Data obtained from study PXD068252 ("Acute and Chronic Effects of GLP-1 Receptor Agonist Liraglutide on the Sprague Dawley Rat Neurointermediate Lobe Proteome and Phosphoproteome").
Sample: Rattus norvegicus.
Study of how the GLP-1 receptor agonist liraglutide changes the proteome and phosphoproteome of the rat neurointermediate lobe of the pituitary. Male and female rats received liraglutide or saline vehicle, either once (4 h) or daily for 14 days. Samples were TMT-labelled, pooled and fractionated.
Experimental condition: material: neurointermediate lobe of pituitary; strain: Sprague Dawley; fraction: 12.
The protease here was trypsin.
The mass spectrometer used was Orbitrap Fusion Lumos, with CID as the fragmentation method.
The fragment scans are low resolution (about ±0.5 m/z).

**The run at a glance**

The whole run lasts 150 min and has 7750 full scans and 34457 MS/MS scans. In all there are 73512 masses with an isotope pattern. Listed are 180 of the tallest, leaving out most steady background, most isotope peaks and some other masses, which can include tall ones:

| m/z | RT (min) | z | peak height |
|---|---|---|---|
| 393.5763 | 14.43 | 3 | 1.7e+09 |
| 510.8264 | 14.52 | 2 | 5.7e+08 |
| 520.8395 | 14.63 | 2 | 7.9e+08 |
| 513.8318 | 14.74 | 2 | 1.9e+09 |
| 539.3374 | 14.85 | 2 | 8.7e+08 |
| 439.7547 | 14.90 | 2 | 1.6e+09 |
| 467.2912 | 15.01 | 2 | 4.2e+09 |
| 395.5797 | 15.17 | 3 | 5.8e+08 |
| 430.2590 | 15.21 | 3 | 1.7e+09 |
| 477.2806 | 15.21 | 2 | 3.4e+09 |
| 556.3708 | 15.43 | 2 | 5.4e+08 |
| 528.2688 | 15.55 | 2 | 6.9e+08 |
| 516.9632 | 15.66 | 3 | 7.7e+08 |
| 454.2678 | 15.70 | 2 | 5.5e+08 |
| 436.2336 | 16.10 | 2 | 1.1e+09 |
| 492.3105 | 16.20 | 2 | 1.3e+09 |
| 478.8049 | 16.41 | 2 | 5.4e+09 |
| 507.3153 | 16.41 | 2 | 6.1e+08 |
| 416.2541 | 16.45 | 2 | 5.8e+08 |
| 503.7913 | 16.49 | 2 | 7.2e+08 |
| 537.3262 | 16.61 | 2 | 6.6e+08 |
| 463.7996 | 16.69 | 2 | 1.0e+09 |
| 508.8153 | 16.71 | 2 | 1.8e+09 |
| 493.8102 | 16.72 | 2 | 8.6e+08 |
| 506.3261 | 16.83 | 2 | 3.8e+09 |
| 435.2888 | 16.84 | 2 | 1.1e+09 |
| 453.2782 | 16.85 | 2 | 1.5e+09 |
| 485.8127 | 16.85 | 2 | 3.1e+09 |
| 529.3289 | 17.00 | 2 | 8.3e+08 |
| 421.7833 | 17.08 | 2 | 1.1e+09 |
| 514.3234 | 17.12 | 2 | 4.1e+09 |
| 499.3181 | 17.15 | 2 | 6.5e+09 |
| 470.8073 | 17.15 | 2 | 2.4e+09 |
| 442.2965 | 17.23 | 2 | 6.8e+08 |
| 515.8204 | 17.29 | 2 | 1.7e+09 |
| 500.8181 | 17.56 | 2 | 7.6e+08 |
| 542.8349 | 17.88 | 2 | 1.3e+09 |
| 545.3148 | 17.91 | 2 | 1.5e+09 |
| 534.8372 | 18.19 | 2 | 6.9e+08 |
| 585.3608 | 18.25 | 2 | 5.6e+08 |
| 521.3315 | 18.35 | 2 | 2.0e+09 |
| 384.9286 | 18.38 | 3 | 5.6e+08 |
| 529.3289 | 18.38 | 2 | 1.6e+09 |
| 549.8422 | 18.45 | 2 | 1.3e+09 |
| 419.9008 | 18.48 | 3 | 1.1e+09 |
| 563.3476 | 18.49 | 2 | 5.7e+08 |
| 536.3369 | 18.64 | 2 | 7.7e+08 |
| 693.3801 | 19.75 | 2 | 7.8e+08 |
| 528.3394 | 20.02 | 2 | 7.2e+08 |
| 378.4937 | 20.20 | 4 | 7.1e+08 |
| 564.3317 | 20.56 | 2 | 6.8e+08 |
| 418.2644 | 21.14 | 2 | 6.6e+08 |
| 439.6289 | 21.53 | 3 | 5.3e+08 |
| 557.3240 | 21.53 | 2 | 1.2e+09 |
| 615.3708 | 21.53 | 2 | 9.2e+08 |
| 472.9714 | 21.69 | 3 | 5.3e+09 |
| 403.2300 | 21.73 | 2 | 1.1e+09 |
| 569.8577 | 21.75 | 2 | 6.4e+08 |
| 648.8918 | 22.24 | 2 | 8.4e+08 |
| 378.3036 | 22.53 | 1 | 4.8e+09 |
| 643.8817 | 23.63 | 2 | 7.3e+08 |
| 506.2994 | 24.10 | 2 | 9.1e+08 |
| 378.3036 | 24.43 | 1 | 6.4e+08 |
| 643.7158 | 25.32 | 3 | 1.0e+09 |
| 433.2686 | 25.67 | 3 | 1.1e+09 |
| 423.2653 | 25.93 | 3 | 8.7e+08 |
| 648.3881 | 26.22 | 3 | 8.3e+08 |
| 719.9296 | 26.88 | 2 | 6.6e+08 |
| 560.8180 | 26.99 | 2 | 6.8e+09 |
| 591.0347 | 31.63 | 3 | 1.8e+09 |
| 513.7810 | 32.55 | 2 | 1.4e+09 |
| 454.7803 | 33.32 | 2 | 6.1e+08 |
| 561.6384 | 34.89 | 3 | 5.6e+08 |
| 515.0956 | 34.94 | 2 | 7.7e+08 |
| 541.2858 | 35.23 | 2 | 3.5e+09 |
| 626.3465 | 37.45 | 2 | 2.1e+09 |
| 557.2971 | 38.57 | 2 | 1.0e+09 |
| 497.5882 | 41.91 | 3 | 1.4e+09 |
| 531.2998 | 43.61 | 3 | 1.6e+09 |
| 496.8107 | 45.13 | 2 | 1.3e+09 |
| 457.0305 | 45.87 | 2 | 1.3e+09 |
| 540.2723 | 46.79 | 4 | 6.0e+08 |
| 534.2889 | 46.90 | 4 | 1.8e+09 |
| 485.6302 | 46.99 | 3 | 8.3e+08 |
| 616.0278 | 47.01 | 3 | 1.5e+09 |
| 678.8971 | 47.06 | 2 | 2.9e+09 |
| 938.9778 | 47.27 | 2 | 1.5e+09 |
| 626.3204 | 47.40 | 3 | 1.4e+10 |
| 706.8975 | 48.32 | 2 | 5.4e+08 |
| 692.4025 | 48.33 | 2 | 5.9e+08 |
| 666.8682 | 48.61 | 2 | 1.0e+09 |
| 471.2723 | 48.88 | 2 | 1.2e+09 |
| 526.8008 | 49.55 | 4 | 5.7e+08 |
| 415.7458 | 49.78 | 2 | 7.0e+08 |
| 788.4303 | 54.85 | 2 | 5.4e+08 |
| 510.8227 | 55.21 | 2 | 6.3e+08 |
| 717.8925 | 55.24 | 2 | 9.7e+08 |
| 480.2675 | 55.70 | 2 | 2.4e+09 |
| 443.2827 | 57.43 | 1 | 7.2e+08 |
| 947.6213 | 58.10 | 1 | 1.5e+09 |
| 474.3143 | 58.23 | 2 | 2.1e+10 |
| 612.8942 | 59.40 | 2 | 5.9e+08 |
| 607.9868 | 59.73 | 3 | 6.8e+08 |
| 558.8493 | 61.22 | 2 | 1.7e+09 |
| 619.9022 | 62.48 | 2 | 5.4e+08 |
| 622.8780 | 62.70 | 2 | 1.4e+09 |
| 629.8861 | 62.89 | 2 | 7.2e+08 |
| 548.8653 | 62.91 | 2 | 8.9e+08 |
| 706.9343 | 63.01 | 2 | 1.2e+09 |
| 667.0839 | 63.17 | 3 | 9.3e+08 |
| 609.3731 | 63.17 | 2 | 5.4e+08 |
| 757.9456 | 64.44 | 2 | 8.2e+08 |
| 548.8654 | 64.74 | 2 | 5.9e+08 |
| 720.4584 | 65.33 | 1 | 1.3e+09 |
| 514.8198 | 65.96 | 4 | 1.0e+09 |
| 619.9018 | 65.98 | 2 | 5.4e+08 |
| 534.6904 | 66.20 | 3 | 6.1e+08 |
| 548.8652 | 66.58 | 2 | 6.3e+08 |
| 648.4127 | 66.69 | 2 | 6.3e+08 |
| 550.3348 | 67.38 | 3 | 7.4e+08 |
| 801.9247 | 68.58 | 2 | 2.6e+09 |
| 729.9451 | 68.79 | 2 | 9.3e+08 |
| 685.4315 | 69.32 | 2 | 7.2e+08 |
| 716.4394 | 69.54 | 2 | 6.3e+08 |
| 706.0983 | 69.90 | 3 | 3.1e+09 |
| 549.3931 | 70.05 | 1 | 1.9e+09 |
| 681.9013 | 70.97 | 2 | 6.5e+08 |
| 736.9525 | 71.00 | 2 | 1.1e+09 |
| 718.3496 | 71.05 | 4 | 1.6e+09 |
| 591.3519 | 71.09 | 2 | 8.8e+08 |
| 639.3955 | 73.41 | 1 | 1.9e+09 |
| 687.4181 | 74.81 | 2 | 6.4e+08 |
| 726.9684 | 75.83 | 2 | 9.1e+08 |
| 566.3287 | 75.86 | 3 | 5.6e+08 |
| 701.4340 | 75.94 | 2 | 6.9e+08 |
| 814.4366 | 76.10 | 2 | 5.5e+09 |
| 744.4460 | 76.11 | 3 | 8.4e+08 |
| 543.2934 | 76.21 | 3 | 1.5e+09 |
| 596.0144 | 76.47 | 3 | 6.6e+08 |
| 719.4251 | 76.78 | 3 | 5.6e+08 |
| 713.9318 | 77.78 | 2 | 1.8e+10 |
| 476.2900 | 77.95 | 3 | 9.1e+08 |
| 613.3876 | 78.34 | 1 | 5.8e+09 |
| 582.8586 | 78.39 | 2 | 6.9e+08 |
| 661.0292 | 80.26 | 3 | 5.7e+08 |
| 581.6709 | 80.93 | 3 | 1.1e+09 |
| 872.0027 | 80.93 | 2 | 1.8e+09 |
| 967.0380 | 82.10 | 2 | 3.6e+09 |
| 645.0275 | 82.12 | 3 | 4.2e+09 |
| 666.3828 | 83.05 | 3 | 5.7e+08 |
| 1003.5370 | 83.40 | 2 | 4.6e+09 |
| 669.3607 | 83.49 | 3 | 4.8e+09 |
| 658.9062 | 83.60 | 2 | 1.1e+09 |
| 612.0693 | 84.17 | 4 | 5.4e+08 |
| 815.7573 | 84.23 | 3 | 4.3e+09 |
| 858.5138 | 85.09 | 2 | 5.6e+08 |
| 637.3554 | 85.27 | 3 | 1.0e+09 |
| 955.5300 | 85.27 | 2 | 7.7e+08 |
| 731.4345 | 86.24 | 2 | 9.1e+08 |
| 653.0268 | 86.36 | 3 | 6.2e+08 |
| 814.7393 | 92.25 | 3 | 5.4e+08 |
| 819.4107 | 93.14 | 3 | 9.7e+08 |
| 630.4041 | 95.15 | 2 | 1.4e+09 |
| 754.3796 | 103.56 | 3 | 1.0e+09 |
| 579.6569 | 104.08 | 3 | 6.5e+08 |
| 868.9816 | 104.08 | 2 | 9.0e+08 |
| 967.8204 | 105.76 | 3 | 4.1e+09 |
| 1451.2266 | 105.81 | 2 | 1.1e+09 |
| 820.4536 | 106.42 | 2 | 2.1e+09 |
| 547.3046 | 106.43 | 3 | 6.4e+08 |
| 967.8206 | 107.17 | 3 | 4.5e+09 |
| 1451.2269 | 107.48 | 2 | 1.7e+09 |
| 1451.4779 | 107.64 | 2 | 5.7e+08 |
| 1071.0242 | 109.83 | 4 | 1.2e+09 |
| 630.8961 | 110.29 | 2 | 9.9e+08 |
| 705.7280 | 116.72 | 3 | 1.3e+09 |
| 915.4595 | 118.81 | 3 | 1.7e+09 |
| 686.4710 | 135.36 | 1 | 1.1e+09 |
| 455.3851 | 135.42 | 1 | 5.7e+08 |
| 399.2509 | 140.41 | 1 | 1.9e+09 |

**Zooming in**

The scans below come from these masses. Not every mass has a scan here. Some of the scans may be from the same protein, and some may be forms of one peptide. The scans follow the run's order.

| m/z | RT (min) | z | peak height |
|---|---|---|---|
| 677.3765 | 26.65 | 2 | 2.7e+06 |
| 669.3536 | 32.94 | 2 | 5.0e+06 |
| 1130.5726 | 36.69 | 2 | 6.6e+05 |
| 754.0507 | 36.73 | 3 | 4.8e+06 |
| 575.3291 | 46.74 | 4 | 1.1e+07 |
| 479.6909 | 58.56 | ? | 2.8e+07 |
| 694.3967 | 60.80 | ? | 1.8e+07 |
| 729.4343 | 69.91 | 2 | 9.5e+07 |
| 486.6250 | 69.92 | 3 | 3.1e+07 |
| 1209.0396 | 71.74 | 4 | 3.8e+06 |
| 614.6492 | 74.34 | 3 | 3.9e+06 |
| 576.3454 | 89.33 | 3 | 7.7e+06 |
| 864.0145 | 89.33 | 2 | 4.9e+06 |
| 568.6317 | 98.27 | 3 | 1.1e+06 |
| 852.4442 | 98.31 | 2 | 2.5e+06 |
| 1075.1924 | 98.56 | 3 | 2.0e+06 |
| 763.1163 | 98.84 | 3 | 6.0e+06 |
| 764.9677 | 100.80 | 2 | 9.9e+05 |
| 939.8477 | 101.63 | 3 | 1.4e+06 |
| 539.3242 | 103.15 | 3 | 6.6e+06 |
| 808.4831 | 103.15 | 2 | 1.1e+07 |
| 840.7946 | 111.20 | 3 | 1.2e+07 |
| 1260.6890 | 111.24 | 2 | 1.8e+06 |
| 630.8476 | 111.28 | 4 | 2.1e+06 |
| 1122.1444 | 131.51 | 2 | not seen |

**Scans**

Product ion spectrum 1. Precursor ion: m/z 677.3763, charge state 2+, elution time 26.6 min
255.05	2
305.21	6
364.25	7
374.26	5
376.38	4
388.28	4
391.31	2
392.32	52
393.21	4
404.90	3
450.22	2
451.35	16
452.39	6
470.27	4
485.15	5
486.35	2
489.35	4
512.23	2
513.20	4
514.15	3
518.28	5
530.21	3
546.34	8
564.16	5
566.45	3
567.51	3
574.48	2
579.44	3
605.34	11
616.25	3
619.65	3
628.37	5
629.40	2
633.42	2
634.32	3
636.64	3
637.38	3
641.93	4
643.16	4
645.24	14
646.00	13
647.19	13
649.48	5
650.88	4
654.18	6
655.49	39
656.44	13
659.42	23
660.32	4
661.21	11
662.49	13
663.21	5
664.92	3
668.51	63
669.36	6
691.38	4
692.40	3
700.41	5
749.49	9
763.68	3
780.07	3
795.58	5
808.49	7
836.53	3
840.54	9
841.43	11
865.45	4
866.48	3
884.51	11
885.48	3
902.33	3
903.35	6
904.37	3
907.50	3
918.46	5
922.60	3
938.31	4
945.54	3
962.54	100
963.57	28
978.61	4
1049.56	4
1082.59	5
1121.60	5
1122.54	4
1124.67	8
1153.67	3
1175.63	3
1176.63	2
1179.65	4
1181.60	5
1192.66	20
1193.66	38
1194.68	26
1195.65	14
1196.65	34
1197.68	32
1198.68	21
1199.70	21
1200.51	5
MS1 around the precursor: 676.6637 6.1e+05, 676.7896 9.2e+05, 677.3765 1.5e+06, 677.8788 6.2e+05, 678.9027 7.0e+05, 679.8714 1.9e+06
Peaks accounted for: y4 = 470.27, y8 = 808.49, y9 = 865.45, y10 = 962.54, b1 = 392.32, b2 = 489.35, b3 = 546.34, b5 = 700.41, b7 = 884.51, b9 = 1082.59, b10 = 1179.65, y6-NH3 = 637.38, y10-NH3 = 945.54, a1 = 364.25, a3 = 518.28, parent-H2O++ = 668.51, b1 isotope = 393.21, b7 isotope = 885.48
Top candidate: (tmtpro)-SPGPGPSPTPR
Conf.: high
Protein: Calmodulin regulated spectrin-associated protein family, member 3 (Camsap3, A0A8I6AHT4)

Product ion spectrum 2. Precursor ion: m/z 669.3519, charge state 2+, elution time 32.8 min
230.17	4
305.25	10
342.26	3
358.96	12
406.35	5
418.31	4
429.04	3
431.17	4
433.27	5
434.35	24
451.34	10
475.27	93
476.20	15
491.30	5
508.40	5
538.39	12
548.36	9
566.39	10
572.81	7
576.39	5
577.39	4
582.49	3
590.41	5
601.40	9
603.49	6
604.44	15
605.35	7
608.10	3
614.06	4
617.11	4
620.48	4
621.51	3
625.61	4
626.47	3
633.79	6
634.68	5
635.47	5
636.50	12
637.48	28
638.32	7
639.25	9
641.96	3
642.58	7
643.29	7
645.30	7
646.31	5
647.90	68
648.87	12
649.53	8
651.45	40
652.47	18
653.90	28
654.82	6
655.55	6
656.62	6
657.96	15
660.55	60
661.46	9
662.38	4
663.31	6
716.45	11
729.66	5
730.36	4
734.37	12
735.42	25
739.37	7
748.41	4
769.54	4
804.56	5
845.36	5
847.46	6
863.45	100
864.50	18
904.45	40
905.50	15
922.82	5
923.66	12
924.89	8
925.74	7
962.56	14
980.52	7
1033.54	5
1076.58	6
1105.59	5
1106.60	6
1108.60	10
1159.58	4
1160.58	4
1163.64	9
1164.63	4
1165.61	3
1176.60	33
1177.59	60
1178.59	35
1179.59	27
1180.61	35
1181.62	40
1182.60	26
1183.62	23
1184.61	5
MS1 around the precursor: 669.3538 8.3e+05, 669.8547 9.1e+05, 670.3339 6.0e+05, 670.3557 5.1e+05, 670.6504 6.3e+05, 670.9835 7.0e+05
Peaks accounted for: y4 = 475.27, y7 = 734.37, y8 = 847.46, y9 = 904.45, b1 = 434.35, b2 = 491.30, b3 = 604.44, b5 = 748.41, b6 = 863.45, b7 = 962.56, b8 = 1076.58, b9 = 1163.64, y7-H2O = 716.45, b5-H2O = 730.36, b6-H2O = 845.36, a1 = 406.35, a3 = 576.39, parent-H2O++ = 660.55, y4 isotope = 476.20, b3 isotope = 605.35, b6 isotope = 864.50, y9 isotope = 905.50, b9 isotope = 1164.63
Top candidate: (tmtpro)-EGLGSDVNSR
Conf.: high
Protein: Elongator complex protein 5 (Elp5, Q6IUP3)

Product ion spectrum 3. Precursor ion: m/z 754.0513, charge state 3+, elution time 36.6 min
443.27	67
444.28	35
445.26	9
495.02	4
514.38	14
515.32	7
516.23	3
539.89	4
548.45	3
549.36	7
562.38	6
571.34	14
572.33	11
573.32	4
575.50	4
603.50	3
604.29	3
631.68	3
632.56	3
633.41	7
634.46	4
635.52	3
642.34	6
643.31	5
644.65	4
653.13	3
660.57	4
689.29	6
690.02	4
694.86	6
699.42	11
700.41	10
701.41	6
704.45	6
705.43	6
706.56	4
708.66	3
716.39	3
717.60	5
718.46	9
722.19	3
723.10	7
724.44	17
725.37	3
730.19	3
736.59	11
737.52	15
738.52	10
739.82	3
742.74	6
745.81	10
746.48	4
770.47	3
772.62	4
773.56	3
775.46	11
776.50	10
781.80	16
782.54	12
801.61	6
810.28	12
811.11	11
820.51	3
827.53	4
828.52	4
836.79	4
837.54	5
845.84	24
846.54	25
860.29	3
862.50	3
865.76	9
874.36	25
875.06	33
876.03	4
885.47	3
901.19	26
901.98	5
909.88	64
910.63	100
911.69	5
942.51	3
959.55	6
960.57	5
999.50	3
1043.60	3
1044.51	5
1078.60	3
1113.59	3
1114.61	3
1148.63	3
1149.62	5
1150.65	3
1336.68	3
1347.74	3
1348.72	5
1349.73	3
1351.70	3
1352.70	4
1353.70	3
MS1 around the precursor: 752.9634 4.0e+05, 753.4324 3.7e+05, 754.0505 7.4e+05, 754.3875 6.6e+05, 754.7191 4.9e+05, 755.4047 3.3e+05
Peaks accounted for: y5 = 443.27, y6 = 514.38, y7 = 571.34, y8 = 642.34, y9 = 699.42, y10 = 770.47, y11 = 827.53, b3 = 562.38, b4 = 633.41, b5 = 704.45, b6 = 775.46, b7 = 862.50, b11 = 1148.63, b17++ = 745.81, b18++ = 781.80, b20++ = 845.84, b21++ = 874.36, b22++ = 909.88
Top candidate: (tmtpro)-GTVAAASSGAAGGGGGGAGAGAPGGGR
Conf.: fairly high
Protein: Integrator complex subunit 3 (Ints3, D3ZUT9)

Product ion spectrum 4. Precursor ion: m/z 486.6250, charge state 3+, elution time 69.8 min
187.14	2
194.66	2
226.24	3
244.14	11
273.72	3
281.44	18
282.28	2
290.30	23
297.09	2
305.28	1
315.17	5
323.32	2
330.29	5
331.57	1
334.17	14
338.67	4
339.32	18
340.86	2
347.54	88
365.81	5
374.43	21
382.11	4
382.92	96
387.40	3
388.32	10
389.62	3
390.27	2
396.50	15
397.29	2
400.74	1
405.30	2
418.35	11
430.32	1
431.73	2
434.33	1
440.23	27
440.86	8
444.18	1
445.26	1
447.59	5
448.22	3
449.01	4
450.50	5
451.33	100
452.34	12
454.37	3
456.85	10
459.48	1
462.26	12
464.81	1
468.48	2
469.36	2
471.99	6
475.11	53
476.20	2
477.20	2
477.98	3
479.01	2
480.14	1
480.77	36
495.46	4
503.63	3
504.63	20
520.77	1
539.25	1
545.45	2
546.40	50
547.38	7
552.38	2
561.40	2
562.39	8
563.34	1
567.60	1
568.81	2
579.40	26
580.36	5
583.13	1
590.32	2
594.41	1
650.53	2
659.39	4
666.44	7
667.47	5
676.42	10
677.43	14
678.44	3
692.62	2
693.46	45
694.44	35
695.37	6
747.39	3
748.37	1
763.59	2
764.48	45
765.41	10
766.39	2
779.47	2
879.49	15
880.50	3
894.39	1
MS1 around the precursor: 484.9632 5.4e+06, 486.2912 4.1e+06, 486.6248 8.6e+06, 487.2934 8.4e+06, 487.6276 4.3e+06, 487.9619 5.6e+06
Peaks accounted for: y1 = 451.33, y2 = 579.40, y2++ = 290.30, y3 = 694.44, y5++ = 456.85, b1 = 418.35, b2 = 546.40, b3 = 693.46, b4 = 764.48, b4++ = 382.92, b5 = 879.49, b5++ = 440.23, b6++ = 504.63, y2-NH3 = 562.39, y3-NH3 = 677.43, a1 = 390.27, b3-NH3 or y3-H2O = 676.42, parent-H2O+++ = 480.77, y1 isotope = 452.34, b2 isotope = 547.38, y2-NH3 isotope = 563.34, y2 isotope = 580.36, y3-NH3 isotope = 678.44, y3 isotope = 695.37, b5 isotope = 880.50
Top candidate: (tmtpro)-IQFADQK(tmtpro)
Conf.: high
Protein: Adenosylhomocysteinase-like 2 (Ahcyl2, A0A8I6ABA9)

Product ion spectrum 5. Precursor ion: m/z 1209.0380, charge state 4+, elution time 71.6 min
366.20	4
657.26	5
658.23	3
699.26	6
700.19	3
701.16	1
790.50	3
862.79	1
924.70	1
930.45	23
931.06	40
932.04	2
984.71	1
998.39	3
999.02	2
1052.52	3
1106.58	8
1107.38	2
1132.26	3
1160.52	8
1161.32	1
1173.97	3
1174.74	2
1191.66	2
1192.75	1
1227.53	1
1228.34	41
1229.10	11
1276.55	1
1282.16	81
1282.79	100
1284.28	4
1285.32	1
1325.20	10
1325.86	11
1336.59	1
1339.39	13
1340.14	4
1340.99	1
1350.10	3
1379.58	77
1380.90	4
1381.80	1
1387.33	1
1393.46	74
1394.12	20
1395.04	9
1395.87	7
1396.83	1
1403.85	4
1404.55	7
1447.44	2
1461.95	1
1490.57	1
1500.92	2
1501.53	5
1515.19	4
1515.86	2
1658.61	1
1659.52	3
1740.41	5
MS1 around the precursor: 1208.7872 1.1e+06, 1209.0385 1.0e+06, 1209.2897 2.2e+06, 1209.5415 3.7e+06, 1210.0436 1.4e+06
Peaks accounted for: none
Top candidate: unknown

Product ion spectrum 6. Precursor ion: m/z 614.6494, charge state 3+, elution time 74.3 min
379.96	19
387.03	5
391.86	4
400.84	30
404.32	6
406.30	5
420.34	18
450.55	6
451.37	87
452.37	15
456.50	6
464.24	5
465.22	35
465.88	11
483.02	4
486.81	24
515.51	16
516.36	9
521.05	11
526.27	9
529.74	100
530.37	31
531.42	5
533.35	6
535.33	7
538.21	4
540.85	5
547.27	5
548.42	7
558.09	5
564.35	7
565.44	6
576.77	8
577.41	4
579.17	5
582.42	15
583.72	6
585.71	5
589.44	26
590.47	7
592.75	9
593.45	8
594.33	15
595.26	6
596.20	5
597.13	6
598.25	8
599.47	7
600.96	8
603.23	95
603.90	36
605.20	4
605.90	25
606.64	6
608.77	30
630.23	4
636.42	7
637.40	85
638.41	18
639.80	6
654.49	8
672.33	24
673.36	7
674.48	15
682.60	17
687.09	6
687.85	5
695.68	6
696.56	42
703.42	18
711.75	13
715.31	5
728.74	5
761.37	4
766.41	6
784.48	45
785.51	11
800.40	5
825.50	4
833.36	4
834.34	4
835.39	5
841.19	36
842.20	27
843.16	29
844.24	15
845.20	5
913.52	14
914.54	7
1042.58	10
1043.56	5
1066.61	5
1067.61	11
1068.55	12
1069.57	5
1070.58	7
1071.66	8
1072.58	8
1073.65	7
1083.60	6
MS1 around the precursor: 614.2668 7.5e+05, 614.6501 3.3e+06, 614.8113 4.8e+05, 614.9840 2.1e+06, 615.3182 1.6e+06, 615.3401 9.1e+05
Peaks accounted for: y1 = 451.37, y2 = 637.40, y3 = 784.48, y4 = 913.52, y5 = 1042.58, y8++ = 711.75, b1 = 420.34, b2 = 535.33, b3 = 672.33, b4 = 800.40, b4++ = 400.84, b5++ = 465.22, b6++ = 529.74, b7++ = 603.23, b8++ = 696.56, b7-H2O++ = 594.33, parent-H2O+++ = 608.77, y1 isotope = 452.37, y2 isotope = 638.41, b3 isotope = 673.36, y3 isotope = 785.51, y4 isotope = 914.54, y5 isotope = 1043.56
Top candidate: (tmtpro)-N(deam)DHQEEFWK(tmtpro)
Conf.: high
Protein: Aminopeptidase B (Rnpep, O09175)

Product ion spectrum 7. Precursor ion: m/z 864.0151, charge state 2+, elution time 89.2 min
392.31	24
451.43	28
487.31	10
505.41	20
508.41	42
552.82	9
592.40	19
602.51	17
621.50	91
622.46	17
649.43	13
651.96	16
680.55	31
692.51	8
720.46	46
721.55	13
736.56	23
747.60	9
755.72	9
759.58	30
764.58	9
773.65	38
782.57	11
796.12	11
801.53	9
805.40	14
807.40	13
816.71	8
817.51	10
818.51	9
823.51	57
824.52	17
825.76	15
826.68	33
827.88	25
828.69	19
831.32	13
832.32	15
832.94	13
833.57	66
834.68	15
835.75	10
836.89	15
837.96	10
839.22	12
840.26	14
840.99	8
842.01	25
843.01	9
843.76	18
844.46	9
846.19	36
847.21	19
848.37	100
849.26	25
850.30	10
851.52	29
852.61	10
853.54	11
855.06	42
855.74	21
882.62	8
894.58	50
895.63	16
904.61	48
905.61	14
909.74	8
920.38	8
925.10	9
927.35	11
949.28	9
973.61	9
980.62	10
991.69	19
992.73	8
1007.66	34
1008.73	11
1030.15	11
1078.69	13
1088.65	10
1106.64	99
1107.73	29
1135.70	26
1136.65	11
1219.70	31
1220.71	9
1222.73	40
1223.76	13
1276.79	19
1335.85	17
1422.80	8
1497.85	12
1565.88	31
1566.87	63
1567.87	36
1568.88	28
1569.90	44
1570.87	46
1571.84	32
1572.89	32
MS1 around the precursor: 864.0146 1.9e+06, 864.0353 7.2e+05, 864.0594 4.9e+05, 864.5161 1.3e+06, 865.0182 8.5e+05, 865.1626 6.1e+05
Peaks accounted for: y1 = 451.43, y2 = 508.41, y3 = 621.50, y4 = 736.56, y5 = 823.51, y6 = 894.58, y7 = 1007.66, y8 = 1078.69, y9 = 1135.70, y10 = 1222.73, y11 = 1335.85, b1 = 392.31, b2 = 505.41, b3 = 592.40, b4 = 649.43, b5 = 720.46, b6 = 833.57, b7 = 904.61, b8 = 991.69, b9 = 1106.64, b10 = 1219.70, b11 = 1276.79, b2-H2O = 487.31, b8-H2O = 973.61, b9-H2O = 1088.65, a5 = 692.51, parent-H2O++ = 855.06, y3 isotope = 622.46, b5 isotope = 721.55, y5 isotope = 824.52, b6 isotope = 834.68, y6 isotope = 895.63, b7 isotope = 905.61, b8 isotope = 992.73, y7 isotope = 1008.73, b9 isotope = 1107.73, y9 isotope = 1136.65, b10 isotope = 1220.71, y10 isotope = 1223.76
Top candidate: (tmtpro)-SISGALASDLGK(tmtpro)
Conf.: high
Protein: Aldehyde dehydrogenase, dimeric NADP-preferring (Aldh3a1, P11883)

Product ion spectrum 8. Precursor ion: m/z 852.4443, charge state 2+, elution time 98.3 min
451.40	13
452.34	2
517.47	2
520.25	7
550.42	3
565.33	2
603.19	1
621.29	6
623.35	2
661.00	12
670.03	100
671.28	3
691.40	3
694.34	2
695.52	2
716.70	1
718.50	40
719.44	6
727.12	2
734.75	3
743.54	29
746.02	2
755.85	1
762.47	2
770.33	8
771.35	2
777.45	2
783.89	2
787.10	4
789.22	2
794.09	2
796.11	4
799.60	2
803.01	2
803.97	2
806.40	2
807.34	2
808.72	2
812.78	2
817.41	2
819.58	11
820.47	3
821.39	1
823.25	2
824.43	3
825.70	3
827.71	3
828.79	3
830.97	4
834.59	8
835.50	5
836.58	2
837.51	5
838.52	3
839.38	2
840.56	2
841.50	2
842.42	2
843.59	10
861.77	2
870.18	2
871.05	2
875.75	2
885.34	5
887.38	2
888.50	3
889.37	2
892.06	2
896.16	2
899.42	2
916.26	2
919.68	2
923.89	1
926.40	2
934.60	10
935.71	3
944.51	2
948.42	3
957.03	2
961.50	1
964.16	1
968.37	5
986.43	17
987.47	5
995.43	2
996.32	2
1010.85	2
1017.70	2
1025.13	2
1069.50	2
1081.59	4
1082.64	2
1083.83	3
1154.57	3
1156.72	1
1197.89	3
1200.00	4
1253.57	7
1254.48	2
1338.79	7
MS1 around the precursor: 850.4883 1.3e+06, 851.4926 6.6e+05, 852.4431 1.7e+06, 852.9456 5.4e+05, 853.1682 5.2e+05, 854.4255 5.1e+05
Peaks accounted for: y1 = 451.40, y2 = 550.42, y4 = 718.50, y5 = 819.58, y6 = 934.60, y7 = 1081.59, y9 = 1338.79, y9++ = 670.03, y10++ = 743.54, b6 = 770.33, b7 = 885.34, b8 = 986.43, b10 = 1154.57, b11 = 1253.57, y9-H2O++ = 661.00, b8-H2O = 968.37, parent-H2O++ = 843.59, y1 isotope = 452.34, y4 isotope = 719.44, b6 isotope = 771.35, y5 isotope = 820.47, y6 isotope = 935.71, b8 isotope = 987.47, y7 isotope = 1082.64, b11 isotope = 1254.48
Top candidate: AFFPC(cam)FDTPAVK(tmtpro)
Conf.: high
Protein: Aminopeptidase B (Rnpep, O09175)

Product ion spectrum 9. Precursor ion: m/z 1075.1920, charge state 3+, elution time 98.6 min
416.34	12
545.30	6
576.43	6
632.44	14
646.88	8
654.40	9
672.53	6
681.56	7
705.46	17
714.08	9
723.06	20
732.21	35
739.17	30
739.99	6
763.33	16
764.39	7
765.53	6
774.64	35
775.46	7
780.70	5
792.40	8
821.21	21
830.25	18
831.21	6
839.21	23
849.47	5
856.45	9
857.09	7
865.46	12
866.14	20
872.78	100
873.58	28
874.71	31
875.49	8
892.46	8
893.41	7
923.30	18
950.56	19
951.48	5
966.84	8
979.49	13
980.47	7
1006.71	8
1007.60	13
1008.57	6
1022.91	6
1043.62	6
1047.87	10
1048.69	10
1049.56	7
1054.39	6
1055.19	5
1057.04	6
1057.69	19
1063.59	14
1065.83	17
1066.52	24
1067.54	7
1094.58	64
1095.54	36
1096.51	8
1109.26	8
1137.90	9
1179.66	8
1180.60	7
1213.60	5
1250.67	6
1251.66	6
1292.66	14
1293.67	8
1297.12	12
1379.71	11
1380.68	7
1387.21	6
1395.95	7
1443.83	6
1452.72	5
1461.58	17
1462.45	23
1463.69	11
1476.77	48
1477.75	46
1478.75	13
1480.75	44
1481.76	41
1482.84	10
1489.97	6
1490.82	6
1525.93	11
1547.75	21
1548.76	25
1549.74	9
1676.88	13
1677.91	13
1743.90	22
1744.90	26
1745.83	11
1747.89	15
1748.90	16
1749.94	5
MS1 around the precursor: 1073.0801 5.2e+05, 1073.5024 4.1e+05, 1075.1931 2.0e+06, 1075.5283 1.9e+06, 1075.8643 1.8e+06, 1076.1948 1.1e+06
Peaks accounted for: y4 = 416.34, y5 = 545.30, y6 = 632.44, y7 = 763.33, y8 = 892.46, y9 = 979.49, y10 = 1066.52, y11 = 1179.66, y12 = 1250.67, y14 = 1476.77, y14++ = 739.17, y15 = 1547.75, y15++ = 774.64, y17 = 1743.90, y17++ = 872.78, y19++ = 966.84, y21++ = 1065.83, y22++ = 1109.26, y23++ = 1137.90, b3 = 576.43, b4 = 705.46, b5 = 792.40, b6 = 849.47, b7 = 950.56, b8 = 1007.60, b9 = 1094.58, b11 = 1292.66, b11++ = 646.88, b13 = 1480.75, b15 = 1676.88, b15++ = 839.21, b16 = 1747.89, b16++ = 874.71, b27++ = 1461.58, b28++ = 1489.97, b16-H2O++ = 865.46, b17++ or y18++ = 923.30, y13 or b12 = 1379.71, y7 isotope = 764.39, b7 isotope = 951.48, y9 isotope = 980.47, b8 isotope = 1008.57, y10 isotope = 1067.54, b9 isotope = 1095.54, y11 isotope = 1180.60, y12 isotope = 1251.66, b11 isotope = 1293.67, y14 isotope = 1477.75, b13 isotope = 1481.76, y15 isotope = 1548.76, b15 isotope = 1677.91, y17 isotope = 1744.90, b16 isotope = 1748.90
Top candidate: (tmtpro)-AEAESGTGSPTSTPVAPEALSSEMSELGAR
Conf.: high
Protein: Calmodulin regulated spectrin-associated protein family, member 3 (Camsap3, A0A8I6AHT4)

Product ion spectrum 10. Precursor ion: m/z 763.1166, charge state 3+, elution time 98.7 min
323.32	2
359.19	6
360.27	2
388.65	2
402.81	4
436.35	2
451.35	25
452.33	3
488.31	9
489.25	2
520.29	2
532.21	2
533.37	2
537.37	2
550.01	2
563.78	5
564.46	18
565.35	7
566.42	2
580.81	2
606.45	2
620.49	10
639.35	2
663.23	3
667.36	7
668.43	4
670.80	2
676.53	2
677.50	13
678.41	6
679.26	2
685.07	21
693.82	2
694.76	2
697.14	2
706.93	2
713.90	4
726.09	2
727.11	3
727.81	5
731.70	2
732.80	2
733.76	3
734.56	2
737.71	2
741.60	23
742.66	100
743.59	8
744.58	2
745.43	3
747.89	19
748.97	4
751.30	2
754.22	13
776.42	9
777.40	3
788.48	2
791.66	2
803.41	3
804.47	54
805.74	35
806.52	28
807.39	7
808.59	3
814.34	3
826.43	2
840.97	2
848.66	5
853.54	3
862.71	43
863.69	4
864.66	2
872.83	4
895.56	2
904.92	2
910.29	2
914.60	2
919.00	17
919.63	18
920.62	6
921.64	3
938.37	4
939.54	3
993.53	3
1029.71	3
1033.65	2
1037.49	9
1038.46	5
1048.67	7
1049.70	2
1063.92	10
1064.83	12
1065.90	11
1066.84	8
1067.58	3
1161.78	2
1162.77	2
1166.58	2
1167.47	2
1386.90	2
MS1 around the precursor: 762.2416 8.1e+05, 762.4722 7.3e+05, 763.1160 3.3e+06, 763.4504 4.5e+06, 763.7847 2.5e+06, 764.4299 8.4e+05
Peaks accounted for: y1 = 451.35, y2 = 564.46, y3 = 677.50, y4 = 806.52, y5 = 919.63, y6 = 1048.67, y7 = 1161.78, y9 = 1386.90, y10++ = 742.66, b3 = 667.36, b4 = 804.47, b4++ = 402.81, b7++ = 563.78, b8++ = 620.49, b10++ = 741.60, b11++ = 805.74, b12++ = 862.71, b13++ = 919.00, a3 = 639.35, a4 = 776.42, b9++ or y9-H2O++ = 685.07, y1 isotope = 452.33, y2 isotope = 565.35, b3 isotope = 668.43, y3 isotope = 678.41, y4 isotope = 807.39, y5 isotope = 920.62, y6 isotope = 1049.70
Top candidate: (tmtpro)-SQFHPPQIEIELLK(tmtpro)
Conf.: high
Protein: Beta-2-microglobulin (B2m, P07151)

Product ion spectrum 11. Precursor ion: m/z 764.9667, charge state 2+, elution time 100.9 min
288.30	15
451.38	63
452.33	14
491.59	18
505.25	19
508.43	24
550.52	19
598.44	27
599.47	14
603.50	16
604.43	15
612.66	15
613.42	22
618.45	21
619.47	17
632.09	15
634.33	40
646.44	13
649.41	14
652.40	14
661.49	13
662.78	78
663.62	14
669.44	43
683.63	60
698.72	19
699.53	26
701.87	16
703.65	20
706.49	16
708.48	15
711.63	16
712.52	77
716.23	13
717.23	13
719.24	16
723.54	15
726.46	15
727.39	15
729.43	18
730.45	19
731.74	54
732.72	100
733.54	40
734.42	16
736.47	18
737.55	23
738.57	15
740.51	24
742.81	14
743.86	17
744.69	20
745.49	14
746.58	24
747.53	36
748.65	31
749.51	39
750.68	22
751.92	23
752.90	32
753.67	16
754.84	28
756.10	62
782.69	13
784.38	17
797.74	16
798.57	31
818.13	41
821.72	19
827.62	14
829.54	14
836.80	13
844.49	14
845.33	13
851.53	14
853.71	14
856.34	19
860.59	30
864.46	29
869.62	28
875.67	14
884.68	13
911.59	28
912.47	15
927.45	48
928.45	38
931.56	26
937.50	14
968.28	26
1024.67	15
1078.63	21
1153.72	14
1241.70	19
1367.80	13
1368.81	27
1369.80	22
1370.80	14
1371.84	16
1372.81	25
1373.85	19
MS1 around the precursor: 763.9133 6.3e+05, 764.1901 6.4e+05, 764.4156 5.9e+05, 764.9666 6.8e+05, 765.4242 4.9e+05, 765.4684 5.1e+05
Peaks accounted for: y1 = 451.38, y2 = 598.44, y3 = 669.44, y4 = 798.57, y5 = 911.59, y6 = 1024.67, y7 = 1153.72, b2 = 505.25, b3 = 618.45, b5 = 860.59, b6 = 931.56, b7 = 1078.63, parent-H2O++ = 756.10, y1 isotope = 452.33, y2 isotope = 599.47, y5 isotope = 912.47
Top candidate: (tmtpro)-AELLEAFK(tmtpro)
Conf.: fairly high
Protein: Hermansky-Pudlak syndrome 3 protein homolog (Hps3, A0A8I5ZU61)

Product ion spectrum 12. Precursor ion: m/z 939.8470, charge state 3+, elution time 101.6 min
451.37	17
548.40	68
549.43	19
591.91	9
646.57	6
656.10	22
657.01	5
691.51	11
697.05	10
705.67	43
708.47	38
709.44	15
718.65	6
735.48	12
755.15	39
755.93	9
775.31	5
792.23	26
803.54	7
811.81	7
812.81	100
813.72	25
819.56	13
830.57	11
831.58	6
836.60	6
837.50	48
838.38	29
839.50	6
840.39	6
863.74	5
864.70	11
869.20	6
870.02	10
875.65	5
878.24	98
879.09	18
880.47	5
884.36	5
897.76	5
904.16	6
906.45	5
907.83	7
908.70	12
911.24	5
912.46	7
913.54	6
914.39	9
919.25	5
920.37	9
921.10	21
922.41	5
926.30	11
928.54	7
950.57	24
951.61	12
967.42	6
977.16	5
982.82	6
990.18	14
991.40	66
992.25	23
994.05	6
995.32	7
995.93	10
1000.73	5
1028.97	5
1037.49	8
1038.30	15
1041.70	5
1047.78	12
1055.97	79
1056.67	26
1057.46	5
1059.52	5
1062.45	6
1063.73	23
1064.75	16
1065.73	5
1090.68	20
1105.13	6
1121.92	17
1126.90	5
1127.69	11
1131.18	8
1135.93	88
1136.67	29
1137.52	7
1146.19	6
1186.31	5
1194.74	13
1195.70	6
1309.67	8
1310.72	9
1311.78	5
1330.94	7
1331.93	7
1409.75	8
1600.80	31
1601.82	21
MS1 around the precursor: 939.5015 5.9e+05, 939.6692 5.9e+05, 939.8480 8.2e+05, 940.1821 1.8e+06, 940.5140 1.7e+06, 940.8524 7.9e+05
Peaks accounted for: y1 = 451.37, y2 = 548.40, y3 = 708.47, y4 = 837.50, y5 = 950.57, y6 = 1063.73, y7 = 1194.74, y8 = 1309.67, y12++ = 875.65, b5 = 830.57, b8++ = 591.91, b9 = 1310.72, b9++ = 656.10, b10 = 1409.75, b10++ = 705.67, b11++ = 755.15, b12++ = 812.81, b13++ = 878.24, b15++ = 991.40, b16++ = 1055.97, b17++ = 1135.93, y3-NH3 = 691.51, y4-H2O = 819.56, y2 isotope = 549.43, y3 isotope = 709.44, b5 isotope = 831.58, y4 isotope = 838.38, y5 isotope = 951.61, y6 isotope = 1064.75, y7 isotope = 1195.70, b9 isotope = 1311.78
Top candidate: (tmtpro)-NVQALTHNQVVDMLIEC(cam)PK(tmtpro)
Conf.: high
Protein: Membrane-associated guanylate kinase, WW and PDZ domain-containing protein 1 (Magi1, Q4L1J4)

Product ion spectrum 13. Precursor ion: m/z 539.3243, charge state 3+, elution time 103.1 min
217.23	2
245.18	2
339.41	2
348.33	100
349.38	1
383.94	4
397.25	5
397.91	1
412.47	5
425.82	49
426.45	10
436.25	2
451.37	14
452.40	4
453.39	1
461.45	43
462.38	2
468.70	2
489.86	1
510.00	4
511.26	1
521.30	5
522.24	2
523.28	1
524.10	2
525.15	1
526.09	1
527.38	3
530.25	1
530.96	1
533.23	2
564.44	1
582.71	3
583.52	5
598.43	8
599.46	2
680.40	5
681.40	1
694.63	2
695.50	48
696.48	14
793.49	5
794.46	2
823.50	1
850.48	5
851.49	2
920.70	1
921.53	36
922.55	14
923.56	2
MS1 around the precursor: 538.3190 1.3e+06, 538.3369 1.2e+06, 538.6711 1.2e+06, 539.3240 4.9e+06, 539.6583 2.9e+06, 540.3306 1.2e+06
Peaks accounted for: y1 = 451.37, y2 = 598.43, y3 = 695.50, y3++ = 348.33, y4++ = 383.94, y5++ = 412.47, b3 = 680.40, b4 = 793.49, b4++ = 397.25, b5 = 850.48, b5++ = 425.82, b6 = 921.53, b6++ = 461.45, b7++ = 510.00, b8++ = 583.52, y2 isotope = 599.46, b3 isotope = 681.40, y3 isotope = 696.48, b4 isotope = 794.46, b5 isotope = 851.49, b6 isotope = 922.55
Top candidate: (tmtpro)-MMIIGAPFK(tmtpro)
Conf.: high
Protein: Glutathione S-transferase alpha-4 (Gsta4, P14942)

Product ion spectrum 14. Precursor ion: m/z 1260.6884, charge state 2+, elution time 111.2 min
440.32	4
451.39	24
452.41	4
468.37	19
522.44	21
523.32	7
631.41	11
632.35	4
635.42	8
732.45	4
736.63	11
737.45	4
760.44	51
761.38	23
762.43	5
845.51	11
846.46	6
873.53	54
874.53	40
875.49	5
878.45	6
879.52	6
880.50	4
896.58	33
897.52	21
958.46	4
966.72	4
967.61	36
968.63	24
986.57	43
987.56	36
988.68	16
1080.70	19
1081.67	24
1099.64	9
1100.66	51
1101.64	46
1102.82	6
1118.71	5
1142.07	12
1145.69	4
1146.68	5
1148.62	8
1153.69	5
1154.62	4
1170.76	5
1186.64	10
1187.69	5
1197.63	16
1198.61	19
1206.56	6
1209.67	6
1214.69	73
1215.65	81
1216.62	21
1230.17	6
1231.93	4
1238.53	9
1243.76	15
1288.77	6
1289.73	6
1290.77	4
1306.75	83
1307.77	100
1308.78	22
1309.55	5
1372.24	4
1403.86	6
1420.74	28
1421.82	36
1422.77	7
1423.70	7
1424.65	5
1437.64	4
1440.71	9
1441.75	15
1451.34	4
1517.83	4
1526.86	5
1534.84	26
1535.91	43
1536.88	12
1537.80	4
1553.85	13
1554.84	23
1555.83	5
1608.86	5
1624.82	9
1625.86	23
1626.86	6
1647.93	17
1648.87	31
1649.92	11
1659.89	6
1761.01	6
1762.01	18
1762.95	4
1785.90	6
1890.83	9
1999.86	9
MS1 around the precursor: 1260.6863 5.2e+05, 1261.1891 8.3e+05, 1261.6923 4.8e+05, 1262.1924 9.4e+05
Peaks accounted for: y1 = 451.39, y2 = 522.44, y3 = 635.42, y4 = 736.63, y5 = 896.58, y6 = 967.61, y7 = 1080.70, y8 = 1209.67, y9 = 1306.75, y10 = 1420.74, y11 = 1534.84, y12 = 1647.93, y13 = 1761.01, b1 = 468.37, b2 = 631.41, b3 = 760.44, b4 = 873.53, b5 = 986.57, b6 = 1100.66, b7 = 1214.69, b9 = 1440.71, b10 = 1553.85, b11 = 1624.82, y5-NH3 = 879.52, y9-H2O = 1288.77, y10-NH3 = 1403.86, y11-NH3 = 1517.83, b7-NH3 = 1197.63, b10-H2O = 1535.91, a1 = 440.32, a3 = 732.45, a4 = 845.51, a7 = 1186.64, y1 isotope = 452.41, y2 isotope = 523.32, b2 isotope = 632.35, y4 isotope = 737.45, b3 isotope = 761.38, y5-NH3 isotope = 880.50, y5 isotope = 897.52
Top candidate: (tmtpro)-YYEILNNPELAC(cam)TLAK(tmtpro)
Conf.: high
Protein: 14-3-3 protein theta (Ywhaq, P68255)

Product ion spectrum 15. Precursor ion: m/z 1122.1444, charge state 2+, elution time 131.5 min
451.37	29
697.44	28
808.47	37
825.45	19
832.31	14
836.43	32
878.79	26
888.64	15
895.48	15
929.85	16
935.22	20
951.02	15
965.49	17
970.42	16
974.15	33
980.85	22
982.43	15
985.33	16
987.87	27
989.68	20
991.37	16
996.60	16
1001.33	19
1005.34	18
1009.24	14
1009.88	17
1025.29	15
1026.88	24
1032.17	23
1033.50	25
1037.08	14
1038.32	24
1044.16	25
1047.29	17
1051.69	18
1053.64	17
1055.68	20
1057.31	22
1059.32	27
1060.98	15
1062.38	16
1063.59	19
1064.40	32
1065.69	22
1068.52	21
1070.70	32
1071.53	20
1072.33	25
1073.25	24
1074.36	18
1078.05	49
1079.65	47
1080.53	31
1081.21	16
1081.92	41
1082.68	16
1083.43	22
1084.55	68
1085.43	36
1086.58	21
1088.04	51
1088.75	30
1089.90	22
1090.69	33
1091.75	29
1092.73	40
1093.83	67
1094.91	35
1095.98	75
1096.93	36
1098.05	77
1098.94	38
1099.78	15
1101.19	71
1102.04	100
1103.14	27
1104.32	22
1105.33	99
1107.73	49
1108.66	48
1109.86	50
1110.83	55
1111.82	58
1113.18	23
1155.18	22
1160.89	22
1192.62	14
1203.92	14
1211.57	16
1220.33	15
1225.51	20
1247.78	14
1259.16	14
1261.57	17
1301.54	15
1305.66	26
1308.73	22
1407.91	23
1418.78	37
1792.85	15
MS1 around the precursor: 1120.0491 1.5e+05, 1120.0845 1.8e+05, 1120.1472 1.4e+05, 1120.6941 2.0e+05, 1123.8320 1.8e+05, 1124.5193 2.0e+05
Peaks accounted for: y1 = 451.37, y3 = 697.44, y4 = 825.45, y6 = 1051.69, y8 = 1308.73, y9 = 1407.91, b5 = 836.43, b7 = 1063.59, b8 = 1192.62, b9 = 1305.66, b10 = 1418.78, b13 = 1792.85, a5 or y4-NH3 = 808.47, parent-H2O++ = 1113.18
Top candidate: (tmtpro)-TDLSDVQELLQFVK(tmtpro)
Conf.: fairly high
Protein: Protein O-glucosyltransferase 1 (Poglut1, G3V9D0)

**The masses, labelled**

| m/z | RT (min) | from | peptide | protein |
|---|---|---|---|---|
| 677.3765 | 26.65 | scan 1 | (tmtpro)-SPGPGPSPTPR | Camsap3 |
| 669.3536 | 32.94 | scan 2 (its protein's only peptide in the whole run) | (tmtpro)-EGLGSDVNSR | Elp5 (rests on one peptide) |
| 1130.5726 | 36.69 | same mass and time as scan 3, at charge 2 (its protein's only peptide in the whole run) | (tmtpro)-GTVAAASSGAAGGGGGGAGAGAPGGGR | Ints3 (rests on one peptide) |
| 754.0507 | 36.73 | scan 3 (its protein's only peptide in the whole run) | (tmtpro)-GTVAAASSGAAGGGGGGAGAGAPGGGR | Ints3 (rests on one peptide) |
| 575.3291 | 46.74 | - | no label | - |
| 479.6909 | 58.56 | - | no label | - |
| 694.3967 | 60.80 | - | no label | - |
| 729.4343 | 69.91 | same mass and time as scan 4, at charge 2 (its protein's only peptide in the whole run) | (tmtpro)-IQFADQK(tmtpro) | Ahcyl2 (rests on one peptide) |
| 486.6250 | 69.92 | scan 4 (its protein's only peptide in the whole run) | (tmtpro)-IQFADQK(tmtpro) | Ahcyl2 (rests on one peptide) |
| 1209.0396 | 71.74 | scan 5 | no label | - |
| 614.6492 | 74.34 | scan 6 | (tmtpro)-N(deam)DHQEEFWK(tmtpro) | Rnpep |
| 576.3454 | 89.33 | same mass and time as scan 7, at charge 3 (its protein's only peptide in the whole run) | (tmtpro)-SISGALASDLGK(tmtpro) | Aldh3a1 (rests on one peptide) |
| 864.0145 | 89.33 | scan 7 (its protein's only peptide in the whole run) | (tmtpro)-SISGALASDLGK(tmtpro) | Aldh3a1 (rests on one peptide) |
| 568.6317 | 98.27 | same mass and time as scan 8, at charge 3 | AFFPC(cam)FDTPAVK(tmtpro) | Rnpep |
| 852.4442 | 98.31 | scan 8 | AFFPC(cam)FDTPAVK(tmtpro) | Rnpep |
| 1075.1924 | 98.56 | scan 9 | (tmtpro)-AEAESGTGSPTSTPVAPEALSSEMSELGAR | Camsap3 |
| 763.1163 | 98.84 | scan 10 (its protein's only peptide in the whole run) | (tmtpro)-SQFHPPQIEIELLK(tmtpro) | B2m (rests on one peptide) |
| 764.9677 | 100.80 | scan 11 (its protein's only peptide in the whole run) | (tmtpro)-AELLEAFK(tmtpro) | Hps3 (rests on one peptide) |
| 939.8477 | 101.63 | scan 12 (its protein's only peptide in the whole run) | (tmtpro)-NVQALTHNQVVDMLIEC(cam)PK(tmtpro) | Magi1 (rests on one peptide) |
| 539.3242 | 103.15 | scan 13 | (tmtpro)-MMIIGAPFK(tmtpro) | Gsta4 |
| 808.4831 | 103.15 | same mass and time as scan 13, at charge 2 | (tmtpro)-MMIIGAPFK(tmtpro) | Gsta4 |
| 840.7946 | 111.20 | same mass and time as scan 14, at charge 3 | (tmtpro)-YYEILNNPELAC(cam)TLAK(tmtpro) | Ywhaq |
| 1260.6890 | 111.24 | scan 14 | (tmtpro)-YYEILNNPELAC(cam)TLAK(tmtpro) | Ywhaq |
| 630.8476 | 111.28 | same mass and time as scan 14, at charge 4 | (tmtpro)-YYEILNNPELAC(cam)TLAK(tmtpro) | Ywhaq |
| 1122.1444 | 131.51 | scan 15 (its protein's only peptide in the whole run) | (tmtpro)-TDLSDVQELLQFVK(tmtpro) | Poglut1 (rests on one peptide) |

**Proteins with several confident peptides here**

- Scans 1 and 9: 2 peptides of Calmodulin regulated spectrin-associated protein family, member 3 (Camsap3, A0A8I6AHT4). These scans cover residues 607-636 and 796-806 of its 1281 residues.
- Scans 6 and 8: 2 peptides of Aminopeptidase B (Rnpep, O09175). These scans cover residues 177-188 and 582-590 of its 650 residues.